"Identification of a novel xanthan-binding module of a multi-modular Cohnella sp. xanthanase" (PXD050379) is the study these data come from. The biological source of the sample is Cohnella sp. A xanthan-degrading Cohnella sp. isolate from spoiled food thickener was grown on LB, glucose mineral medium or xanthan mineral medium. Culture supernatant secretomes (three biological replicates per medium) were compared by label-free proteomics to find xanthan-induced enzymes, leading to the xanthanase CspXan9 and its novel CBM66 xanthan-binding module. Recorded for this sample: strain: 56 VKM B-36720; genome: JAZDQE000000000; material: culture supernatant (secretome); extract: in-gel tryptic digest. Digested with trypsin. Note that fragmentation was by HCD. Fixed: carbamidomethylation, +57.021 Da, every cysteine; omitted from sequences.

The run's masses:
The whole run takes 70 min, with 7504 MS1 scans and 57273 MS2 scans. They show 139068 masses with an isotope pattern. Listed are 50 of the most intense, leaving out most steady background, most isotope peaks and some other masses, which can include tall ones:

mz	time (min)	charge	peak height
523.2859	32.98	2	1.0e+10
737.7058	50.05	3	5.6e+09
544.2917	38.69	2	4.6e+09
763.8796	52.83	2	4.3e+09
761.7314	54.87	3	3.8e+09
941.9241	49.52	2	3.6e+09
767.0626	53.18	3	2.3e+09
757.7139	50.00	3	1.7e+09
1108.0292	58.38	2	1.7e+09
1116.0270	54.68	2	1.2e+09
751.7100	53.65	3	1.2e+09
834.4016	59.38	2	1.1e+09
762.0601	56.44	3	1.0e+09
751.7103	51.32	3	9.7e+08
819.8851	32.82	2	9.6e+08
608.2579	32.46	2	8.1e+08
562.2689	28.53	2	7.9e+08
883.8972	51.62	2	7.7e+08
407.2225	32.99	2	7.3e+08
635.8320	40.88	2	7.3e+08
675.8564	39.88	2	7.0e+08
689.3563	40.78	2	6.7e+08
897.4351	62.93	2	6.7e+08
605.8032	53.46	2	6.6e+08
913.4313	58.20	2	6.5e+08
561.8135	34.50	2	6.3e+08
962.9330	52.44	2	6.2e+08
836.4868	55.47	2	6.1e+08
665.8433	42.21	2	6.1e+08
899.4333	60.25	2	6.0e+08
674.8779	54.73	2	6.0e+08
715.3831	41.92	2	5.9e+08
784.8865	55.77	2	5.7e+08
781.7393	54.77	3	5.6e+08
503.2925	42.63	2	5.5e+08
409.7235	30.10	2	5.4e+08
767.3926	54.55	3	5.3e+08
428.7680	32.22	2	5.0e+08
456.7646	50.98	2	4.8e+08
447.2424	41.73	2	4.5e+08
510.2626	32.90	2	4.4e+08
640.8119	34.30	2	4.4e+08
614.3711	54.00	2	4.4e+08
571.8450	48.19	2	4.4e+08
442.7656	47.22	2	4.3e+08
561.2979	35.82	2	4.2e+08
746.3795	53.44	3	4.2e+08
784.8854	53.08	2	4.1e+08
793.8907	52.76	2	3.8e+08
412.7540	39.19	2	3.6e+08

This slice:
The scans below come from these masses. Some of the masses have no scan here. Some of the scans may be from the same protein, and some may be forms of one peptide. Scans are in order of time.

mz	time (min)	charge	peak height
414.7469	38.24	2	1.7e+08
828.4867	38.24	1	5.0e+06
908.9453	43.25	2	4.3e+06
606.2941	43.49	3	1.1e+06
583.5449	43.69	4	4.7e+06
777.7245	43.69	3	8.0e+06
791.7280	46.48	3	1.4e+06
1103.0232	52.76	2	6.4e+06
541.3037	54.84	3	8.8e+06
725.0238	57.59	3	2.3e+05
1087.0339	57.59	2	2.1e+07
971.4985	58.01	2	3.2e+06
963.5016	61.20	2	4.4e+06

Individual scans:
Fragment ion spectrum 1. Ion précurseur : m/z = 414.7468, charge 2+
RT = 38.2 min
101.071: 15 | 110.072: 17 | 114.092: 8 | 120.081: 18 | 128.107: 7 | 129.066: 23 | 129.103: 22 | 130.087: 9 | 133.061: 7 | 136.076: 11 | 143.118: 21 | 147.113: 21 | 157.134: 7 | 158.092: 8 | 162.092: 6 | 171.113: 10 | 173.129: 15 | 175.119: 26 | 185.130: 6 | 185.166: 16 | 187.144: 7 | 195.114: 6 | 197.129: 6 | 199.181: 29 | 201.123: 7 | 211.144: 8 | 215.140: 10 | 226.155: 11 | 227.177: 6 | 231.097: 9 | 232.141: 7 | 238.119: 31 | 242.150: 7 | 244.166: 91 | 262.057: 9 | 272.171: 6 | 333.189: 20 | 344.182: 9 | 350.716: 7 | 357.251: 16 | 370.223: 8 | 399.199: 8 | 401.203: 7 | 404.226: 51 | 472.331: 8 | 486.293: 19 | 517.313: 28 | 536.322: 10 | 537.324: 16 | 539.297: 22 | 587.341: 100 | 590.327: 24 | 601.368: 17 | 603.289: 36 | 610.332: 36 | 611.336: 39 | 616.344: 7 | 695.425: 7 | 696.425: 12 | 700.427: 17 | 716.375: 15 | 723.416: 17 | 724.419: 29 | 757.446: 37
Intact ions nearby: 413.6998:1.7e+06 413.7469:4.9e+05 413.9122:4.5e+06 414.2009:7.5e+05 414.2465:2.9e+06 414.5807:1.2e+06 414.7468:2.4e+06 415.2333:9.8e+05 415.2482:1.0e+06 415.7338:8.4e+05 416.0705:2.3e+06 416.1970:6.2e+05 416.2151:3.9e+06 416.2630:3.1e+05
Call: AGITELPK [0.99]
Protein: Extracellular solute-binding protein (KB449_26640, A0ABT6TP79, Cohnella hashimotonis)
Ions assigned:
- 101.071: a2
- 129.066: b2
- 129.103: y1-H2O
- 130.087: y1-NH3
- 147.113: y1
- 226.155: y2-H2O
- 242.150: b3
- 244.166: y2
- 344.182: int ITE
- 350.716: y6^2
- 357.251: y3
- 370.223: y7-H2O^2
- 401.203: int GITE
- 486.293: y4
- 587.341: y5
- 700.427: y6
- 757.446: y7

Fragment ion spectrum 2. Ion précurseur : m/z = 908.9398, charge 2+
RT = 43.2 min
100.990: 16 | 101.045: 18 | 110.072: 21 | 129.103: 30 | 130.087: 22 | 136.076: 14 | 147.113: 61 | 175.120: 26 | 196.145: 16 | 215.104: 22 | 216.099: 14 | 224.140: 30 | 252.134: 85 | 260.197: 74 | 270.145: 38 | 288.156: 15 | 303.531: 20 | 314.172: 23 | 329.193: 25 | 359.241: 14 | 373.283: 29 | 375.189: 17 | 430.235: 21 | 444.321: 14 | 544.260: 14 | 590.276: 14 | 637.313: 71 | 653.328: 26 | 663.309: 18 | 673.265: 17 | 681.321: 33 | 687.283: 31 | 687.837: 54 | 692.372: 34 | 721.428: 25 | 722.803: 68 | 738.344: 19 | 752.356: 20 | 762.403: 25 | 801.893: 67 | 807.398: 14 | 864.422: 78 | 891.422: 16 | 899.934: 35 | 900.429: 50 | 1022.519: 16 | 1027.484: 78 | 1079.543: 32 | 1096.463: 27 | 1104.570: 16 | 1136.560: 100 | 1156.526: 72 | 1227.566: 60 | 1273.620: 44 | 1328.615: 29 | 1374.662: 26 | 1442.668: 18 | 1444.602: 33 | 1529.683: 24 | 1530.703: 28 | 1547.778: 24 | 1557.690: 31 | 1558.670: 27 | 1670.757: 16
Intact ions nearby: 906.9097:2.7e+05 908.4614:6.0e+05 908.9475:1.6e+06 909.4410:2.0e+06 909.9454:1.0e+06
Call: VDVETHGGGEDYNALLK [0.99]
Protein: Extracellular solute-binding protein (KB449_26640, A0ABT6TP79, Cohnella hashimotonis)
Ions assigned:
- 110.072: Imm-H
- 129.103: y1-H2O
- 130.087: y1-NH3
- 136.076: Imm-Y
- 147.113: y1
- 215.104: b2
- 260.197: y2
- 314.172: b3
- 373.283: y3
- 444.321: y4
- 544.260: b5
- 637.313: y12^2
- 653.328: a6
- 663.309: b6-H2O
- 681.321: b6
- 687.283: b13^2
- 687.837: y13^2
- 721.428: y6
- 722.803: b14^2
- 738.344: b7
- 752.356: y14^2
- 801.893: y15^2
- 899.934: parent-H2O^2
- 900.429: parent-NH3^2
- 1022.519: y9
- 1079.543: y10
- 1096.463: b11
- 1136.560: y11
- 1273.620: y12
- 1374.662: y13
- 1444.602: b14
- 1557.690: b15
- 1670.757: b16
Likely interfering peptide: SSISNTAEYGDYVTGPR (2+), giving y1 175.120, b3 288.156, y3 329.193, b4 375.189, b6 590.276, y6 692.372, y7 807.398, y8 864.422, y9 1027.484, y10 1156.526, y11 1227.566, y12 1328.615, y14 1529.683

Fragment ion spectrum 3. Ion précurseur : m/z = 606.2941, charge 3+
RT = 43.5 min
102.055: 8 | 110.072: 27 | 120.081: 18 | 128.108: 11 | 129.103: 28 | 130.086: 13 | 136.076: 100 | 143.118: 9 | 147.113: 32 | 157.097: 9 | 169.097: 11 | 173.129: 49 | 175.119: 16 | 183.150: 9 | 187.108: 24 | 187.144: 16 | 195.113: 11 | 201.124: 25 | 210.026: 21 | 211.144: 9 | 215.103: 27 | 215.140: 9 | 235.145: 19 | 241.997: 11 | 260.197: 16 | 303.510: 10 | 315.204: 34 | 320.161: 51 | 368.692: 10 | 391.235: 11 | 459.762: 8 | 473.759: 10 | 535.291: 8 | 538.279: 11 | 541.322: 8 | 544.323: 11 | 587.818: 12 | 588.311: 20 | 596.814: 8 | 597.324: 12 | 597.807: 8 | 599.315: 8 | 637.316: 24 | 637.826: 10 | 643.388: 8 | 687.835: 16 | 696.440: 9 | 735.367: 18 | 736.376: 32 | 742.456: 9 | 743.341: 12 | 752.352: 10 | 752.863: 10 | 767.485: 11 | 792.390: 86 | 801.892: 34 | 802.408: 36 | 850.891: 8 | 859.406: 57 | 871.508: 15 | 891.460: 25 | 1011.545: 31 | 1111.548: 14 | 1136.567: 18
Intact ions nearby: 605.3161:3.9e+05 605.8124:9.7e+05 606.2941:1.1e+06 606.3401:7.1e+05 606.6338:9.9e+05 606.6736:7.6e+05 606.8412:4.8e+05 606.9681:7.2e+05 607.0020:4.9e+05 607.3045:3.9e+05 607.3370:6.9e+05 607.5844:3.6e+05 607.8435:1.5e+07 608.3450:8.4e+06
The same neutral mass as scan 2, at another charge and at about the same time. Shared peaks include scan 2's b2, y1, y2, y11, y12^2, y13^2, y14^2 and y15^2.
Call: VDVETHGGGEDYNALLK [0.90]
Protein: Extracellular solute-binding protein (KB449_26640, A0ABT6TP79, Cohnella hashimotonis)
Ions assigned:
- 102.055: Imm-E
- 110.072: Imm-H
- 129.103: y1-H2O
- 130.086: y1-NH3
- 136.076: Imm-Y
- 147.113: y1
- 187.108: a2
- 187.144: y3^2
- 215.103: b2
- 260.197: y2
- 637.316: y12^2
- 687.835: y13^2
- 752.352: y14^2
- 801.892: y15^2
- 850.891: y16-NH3^2
- 859.406: y16^2
- 1136.567: y11
Likely interfering peptide: RIEAEHPIEVVGAQLR (3+), giving y1 175.119, y5 544.323, b5 599.315, y6 643.388, b6 736.376, y7 742.456

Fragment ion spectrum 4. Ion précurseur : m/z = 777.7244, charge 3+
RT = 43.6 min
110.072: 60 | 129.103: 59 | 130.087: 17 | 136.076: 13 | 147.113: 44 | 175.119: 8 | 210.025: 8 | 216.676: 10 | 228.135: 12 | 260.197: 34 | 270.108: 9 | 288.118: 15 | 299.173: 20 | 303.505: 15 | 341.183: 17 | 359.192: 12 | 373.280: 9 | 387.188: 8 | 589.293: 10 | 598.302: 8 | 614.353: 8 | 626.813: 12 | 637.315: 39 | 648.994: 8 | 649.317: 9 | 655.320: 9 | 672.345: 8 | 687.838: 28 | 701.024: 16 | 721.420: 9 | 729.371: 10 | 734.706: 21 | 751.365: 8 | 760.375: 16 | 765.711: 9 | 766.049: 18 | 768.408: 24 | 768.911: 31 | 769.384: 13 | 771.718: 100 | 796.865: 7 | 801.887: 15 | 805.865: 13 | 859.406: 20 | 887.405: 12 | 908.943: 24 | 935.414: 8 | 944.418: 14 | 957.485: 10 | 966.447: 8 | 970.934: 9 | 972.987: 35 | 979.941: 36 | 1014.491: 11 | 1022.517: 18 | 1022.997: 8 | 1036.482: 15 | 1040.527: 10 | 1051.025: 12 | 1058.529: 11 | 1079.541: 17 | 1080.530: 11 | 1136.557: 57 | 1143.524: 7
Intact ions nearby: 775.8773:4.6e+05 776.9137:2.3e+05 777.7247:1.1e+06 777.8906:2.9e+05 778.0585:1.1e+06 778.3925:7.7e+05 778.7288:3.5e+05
Against scan 2, the neutral mass is about 514.29 Da heavier. The peaks in common include scan 2's y3, y6, y9, y10, y11, y12^2, y13^2 and y15^2. Shifted by that mass, divided by the ion's charge: that scan's b5 to 1058.529 (b10 here), b13^2 to 944.418 (b18^2 here), b14^2 to 979.941 (b19^2 here).
Call: ETGVKVDVETHGGGEDYNALLK [0.99]
Protein: Extracellular solute-binding protein (KB449_26640, A0ABT6TP79, Cohnella hashimotonis)
Ions assigned:
- 110.072: Imm-H
- 129.103: y1-H2O
- 130.087: y1-NH3
- 136.076: Imm-Y
- 147.113: y1
- 260.197: y2
- 270.108: b3-H2O
- 288.118: b3
- 299.173: int NAL
- 359.192: a4
- 373.280: y3
- 387.188: b4
- 589.293: b11-H2O^2
- 598.302: b11^2
- 614.353: b6
- 626.813: b12^2
- 637.315: y12^2
- 655.320: b13^2
- 687.838: y13^2
- 701.024: y20^3
- 721.420: y6
- 729.371: b7
- 734.706: y21^3
- 771.718: parent-H2O^3
- 796.865: b16-H2O^2
- 801.887: y15^2
- 805.865: b16^2
- 859.406: y16^2
- 887.405: b17^2
- 908.943: y17^2
- 935.414: b18-H2O^2
- 944.418: b18^2
- 957.485: b9
- 970.934: b19-H2O^2
- 972.987: y18^2
- 979.941: b19^2
- 1022.517: y9
- 1036.482: b20^2
- 1040.527: b10-H2O
- 1051.025: y20^2
- 1058.529: b10
- 1079.541: y10
- 1136.557: y11

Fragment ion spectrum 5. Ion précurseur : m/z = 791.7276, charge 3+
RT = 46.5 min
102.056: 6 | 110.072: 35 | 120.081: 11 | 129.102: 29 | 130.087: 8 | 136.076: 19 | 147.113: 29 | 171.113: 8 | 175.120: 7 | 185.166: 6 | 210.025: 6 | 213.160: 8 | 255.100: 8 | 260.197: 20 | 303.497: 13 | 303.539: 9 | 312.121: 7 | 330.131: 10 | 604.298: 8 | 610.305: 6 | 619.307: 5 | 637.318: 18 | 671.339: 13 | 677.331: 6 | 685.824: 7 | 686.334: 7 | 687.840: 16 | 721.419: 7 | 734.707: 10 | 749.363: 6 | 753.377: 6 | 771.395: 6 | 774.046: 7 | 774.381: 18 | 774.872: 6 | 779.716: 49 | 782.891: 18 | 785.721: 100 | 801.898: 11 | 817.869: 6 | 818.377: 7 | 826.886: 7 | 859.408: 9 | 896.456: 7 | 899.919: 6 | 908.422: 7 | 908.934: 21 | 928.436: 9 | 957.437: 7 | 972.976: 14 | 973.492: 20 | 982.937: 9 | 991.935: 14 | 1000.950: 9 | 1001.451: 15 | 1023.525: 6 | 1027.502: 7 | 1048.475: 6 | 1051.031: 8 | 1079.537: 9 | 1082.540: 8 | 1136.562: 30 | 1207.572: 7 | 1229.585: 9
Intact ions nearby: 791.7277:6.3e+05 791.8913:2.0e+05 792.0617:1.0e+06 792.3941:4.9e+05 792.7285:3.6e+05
Compared with scan 4, the neutral mass is about 42.01 Da heavier. Shared peaks include that scan's y12^2, y13^2, y15^2, y16^2, y17^2, y18^2, y20^2 and y21^3. Moved by the same mass, divided by the ion's charge: that scan's b3 to 330.131, b7 to 771.395, b11^2 to 619.307, b16^2 to 826.886, b17^2 to 908.422.
Call: (ac)-ETGVKVDVETHGGGEDYNALLK [0.75]; alternatively none of these [0.25]
Protein: Extracellular solute-binding protein (KB449_26640, A0ABT6TP79, Cohnella hashimotonis), if the peptide is right
Ions assigned:
- 102.056: Imm-E
- 110.072: Imm-H
- 129.102: y1-H2O
- 130.087: y1-NH3
- 136.076: Imm-Y
- 147.113: y1
- 255.100: b2-H2O
- 260.197: y2
- 312.121: b3-H2O
- 330.131: b3
- 610.305: b11-H2O^2
- 619.307: b11^2
- 637.318: y12^2
- 687.840: y13^2
- 721.419: y6
- 734.707: y21^3
- 753.377: b7-H2O
- 771.395: b7
- 785.721: parent-H2O^3
- 801.898: y15^2
- 817.869: b16-H2O^2
- 818.377: b16-H2O^2 13C
- 826.886: b16^2
- 859.408: y16^2
- 899.919: y17-H2O^2
- 908.422: b17^2
- 908.934: y17^2
- 972.976: y18^2
- 991.935: b19-H2O^2
- 1000.950: b19^2
- 1001.451: b19^2 13C
- 1048.475: b20-H2O^2
- 1051.031: y20^2
- 1079.537: y10
- 1082.540: b10-H2O
- 1136.562: y11

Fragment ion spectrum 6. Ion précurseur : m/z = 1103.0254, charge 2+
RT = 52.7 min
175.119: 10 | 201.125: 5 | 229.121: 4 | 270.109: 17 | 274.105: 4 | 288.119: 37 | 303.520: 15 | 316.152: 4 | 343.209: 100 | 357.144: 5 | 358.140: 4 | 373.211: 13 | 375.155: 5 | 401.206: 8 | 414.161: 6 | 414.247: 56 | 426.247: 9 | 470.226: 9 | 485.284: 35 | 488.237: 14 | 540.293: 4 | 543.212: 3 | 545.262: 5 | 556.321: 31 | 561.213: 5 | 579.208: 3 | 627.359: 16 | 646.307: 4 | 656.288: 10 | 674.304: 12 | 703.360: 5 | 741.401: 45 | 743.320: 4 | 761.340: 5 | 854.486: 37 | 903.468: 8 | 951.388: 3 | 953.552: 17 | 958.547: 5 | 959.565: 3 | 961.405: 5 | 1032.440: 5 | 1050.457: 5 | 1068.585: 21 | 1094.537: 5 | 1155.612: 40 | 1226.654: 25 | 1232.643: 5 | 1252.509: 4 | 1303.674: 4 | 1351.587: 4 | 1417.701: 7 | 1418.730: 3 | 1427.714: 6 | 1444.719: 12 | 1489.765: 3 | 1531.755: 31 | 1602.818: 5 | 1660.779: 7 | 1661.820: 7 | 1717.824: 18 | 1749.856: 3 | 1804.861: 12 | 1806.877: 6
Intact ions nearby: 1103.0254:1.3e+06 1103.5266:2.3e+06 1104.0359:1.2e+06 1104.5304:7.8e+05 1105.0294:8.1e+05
Call: ATDLSGEAW(diox)ATDVVNSAAAPAR [0.35]; alternatively none of these [0.65]
Protein: Extracellular solute-binding protein (KB449_26640, A0ABT6TP79, Cohnella hashimotonis), if the peptide is right
Ions assigned:
- 175.119: y1
- 201.125: int LS
- 229.121: int DL
- 270.109: b3-H2O
- 274.105: int SGE
- 288.119: b3
- 316.152: int DLS
- 343.209: y3
- 373.211: a4
- 401.206: b4
- 414.247: y4
- 470.226: b5-H2O
- 485.284: y5
- 488.237: b5
- 545.262: b6
- 556.321: y6
- 646.307: a7
- 656.288: b7-H2O
- 674.304: b7
- 1531.755: y15
- 1717.824: y17
- 1804.861: y18

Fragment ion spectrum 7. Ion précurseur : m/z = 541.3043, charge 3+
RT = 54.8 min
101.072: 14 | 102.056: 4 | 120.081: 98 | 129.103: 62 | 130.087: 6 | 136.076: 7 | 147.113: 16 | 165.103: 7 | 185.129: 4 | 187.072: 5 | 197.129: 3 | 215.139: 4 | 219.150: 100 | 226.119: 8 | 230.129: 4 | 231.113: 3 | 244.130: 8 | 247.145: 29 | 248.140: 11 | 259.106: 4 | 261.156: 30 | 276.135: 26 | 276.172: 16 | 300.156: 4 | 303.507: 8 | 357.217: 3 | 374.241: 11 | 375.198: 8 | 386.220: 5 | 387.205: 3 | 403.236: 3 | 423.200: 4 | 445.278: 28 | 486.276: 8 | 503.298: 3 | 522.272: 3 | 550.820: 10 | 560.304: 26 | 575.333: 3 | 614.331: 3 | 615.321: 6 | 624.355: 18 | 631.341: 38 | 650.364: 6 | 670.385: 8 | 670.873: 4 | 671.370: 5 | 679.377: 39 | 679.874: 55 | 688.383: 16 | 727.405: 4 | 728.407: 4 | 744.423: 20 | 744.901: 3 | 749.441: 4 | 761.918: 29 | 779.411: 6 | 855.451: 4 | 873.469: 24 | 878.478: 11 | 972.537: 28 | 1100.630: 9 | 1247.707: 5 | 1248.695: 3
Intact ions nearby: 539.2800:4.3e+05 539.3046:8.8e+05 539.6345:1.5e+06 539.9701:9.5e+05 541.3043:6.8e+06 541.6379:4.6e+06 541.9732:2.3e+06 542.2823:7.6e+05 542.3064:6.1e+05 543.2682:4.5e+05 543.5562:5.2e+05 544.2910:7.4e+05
Call: VFQFKVEIADALNK [0.99]
Protein: Extracellular solute-binding protein (KB449_26640, A0ABT6TP79, Cohnella hashimotonis)
Ions assigned:
- 101.072: Imm-Q
- 102.056: Imm-E
- 120.081: Imm-F
- 129.103: y1-H2O
- 130.087: y1-NH3
- 147.113: y1
- 185.129: int IA
- 187.072: int AD
- 219.150: a2
- 244.130: y2-NH3
- 247.145: b2
- 248.140: int FQ-CO
- 261.156: y2
- 276.135: int FQ
- 276.172: int FK
- 300.156: int IAD
- 357.217: y3-NH3
- 374.241: y3
- 423.200: int FQF
- 445.278: y4
- 503.298: int QFKV
- 522.272: b4
- 550.820: y10^2
- 560.304: y5
- 624.355: y11^2
- 631.341: y6
- 650.364: b5
- 679.377: y12-H2O^2
- 679.874: y12-NH3^2
- 688.383: y12^2
- 727.405: y7-NH3
- 744.423: y7
- 749.441: b6
- 761.918: y13^2
- 855.451: y8-H2O
- 873.469: y8
- 878.478: b7
- 972.537: y9
- 1100.630: y10
- 1247.707: y11

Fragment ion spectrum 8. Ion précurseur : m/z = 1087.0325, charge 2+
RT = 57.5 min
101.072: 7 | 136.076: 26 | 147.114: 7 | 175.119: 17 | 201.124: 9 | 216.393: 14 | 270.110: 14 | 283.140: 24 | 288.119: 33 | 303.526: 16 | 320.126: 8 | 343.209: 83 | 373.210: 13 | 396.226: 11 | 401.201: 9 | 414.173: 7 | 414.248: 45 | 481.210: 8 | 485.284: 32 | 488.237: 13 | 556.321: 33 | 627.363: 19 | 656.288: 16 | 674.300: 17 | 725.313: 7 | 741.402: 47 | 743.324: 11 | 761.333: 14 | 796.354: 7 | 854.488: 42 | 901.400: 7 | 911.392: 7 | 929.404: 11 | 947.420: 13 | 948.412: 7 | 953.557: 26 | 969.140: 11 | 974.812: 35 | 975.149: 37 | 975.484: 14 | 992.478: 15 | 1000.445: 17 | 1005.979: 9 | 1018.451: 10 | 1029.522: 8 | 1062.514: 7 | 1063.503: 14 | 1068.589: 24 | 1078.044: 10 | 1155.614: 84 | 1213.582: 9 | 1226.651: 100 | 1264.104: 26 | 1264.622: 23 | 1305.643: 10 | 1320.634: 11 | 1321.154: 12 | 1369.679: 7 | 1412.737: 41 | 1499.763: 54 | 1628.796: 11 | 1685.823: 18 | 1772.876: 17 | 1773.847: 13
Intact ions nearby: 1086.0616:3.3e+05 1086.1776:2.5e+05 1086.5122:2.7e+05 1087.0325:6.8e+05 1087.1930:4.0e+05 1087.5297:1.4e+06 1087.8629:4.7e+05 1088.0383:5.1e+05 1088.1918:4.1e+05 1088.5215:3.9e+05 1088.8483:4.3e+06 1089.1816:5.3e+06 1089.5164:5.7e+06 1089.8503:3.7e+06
Call: ATDLSGEAWATDVVNSAAAPAR [0.90]
Protein: Extracellular solute-binding protein (KB449_26640, A0ABT6TP79, Cohnella hashimotonis)
Ions assigned:
- 175.119: y1
- 270.110: b3-H2O
- 288.119: b3
- 343.209: y3
- 373.210: a4
- 401.201: b4
- 414.248: y4
- 485.284: y5
- 488.237: b5
- 556.321: y6
- 656.288: b7-H2O
- 674.300: b7
- 992.478: y20-NH3^2
- 1499.763: y15
- 1628.796: y16
- 1685.823: y17

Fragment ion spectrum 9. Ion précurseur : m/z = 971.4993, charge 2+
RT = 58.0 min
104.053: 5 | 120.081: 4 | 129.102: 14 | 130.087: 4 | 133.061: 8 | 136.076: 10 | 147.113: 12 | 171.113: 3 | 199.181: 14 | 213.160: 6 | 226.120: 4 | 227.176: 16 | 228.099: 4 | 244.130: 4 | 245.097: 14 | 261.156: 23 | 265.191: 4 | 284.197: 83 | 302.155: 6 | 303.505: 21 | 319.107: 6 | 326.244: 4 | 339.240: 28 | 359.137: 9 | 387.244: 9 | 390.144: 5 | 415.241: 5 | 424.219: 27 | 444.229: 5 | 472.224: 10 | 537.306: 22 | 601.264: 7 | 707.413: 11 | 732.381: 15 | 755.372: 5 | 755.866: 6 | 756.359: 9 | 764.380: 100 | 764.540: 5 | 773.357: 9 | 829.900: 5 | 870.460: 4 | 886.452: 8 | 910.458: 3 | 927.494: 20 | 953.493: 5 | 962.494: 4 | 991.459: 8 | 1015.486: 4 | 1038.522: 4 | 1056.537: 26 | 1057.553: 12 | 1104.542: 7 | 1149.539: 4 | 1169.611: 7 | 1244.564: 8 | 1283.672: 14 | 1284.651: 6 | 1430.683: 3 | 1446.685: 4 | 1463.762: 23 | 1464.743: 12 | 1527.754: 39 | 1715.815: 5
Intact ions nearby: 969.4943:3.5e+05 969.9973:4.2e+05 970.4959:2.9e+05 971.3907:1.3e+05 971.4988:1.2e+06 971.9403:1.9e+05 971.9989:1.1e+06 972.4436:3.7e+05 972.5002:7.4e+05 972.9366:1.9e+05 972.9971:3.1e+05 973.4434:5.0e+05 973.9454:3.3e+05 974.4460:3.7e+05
Call: unknown

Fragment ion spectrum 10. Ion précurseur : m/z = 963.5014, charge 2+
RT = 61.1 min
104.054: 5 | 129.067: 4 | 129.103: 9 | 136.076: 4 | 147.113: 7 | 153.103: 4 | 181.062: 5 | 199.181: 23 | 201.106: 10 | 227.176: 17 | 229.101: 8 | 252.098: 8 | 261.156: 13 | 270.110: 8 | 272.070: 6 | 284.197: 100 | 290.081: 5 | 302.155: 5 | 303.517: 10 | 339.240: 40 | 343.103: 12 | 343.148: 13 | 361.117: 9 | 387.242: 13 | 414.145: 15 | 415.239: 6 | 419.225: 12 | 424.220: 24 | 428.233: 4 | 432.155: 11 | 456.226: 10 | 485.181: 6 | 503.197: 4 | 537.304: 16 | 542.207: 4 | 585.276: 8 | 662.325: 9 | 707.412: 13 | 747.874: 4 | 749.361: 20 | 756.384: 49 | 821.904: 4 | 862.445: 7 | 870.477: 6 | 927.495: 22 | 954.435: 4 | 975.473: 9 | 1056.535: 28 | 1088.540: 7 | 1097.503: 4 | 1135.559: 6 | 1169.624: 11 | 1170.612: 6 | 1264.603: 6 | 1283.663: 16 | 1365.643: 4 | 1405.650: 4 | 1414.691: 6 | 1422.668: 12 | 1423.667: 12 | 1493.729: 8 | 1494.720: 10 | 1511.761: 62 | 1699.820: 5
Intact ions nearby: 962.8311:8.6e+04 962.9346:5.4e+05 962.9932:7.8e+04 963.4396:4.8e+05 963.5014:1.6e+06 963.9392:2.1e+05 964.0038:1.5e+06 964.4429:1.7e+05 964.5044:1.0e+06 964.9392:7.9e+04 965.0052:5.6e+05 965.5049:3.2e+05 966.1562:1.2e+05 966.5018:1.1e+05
Call: not identified

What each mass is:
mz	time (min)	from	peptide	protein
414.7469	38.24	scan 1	AGITELPK	Extracellular solute-binding protein (A0ABT6TP79)
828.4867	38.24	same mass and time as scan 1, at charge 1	AGITELPK	Extracellular solute-binding protein (A0ABT6TP79)
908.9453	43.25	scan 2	VDVETHGGGEDYNALLK	Extracellular solute-binding protein (A0ABT6TP79)
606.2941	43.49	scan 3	VDVETHGGGEDYNALLK	Extracellular solute-binding protein (A0ABT6TP79)
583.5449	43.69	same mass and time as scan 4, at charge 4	ETGVKVDVETHGGGEDYNALLK	Extracellular solute-binding protein (A0ABT6TP79)
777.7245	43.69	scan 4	ETGVKVDVETHGGGEDYNALLK	Extracellular solute-binding protein (A0ABT6TP79)
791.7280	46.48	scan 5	(ac)-ETGVKVDVETHGGGEDYNALLK (uncertain)	Extracellular solute-binding protein (A0ABT6TP79), if the peptide is right
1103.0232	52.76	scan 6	ATDLSGEAW(diox)ATDVVNSAAAPAR (only a guess)	Extracellular solute-binding protein (A0ABT6TP79), if the peptide is right
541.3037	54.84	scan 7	VFQFKVEIADALNK	Extracellular solute-binding protein (A0ABT6TP79)
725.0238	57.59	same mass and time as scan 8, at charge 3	ATDLSGEAWATDVVNSAAAPAR	Extracellular solute-binding protein (A0ABT6TP79)
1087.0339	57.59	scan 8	ATDLSGEAWATDVVNSAAAPAR	Extracellular solute-binding protein (A0ABT6TP79)
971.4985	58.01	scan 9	unknown	-
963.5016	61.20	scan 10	unknown	-

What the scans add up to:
- Scans 1, 2, 3, 4, 7 and 8: 5 peptides of Extracellular solute-binding protein (KB449_26640, A0ABT6TP79, Cohnella hashimotonis). These scans cover residues 62-75, 83-104, 131-152 and 179-186 of its 439 residues. Scans 5 and 6 may belong here too.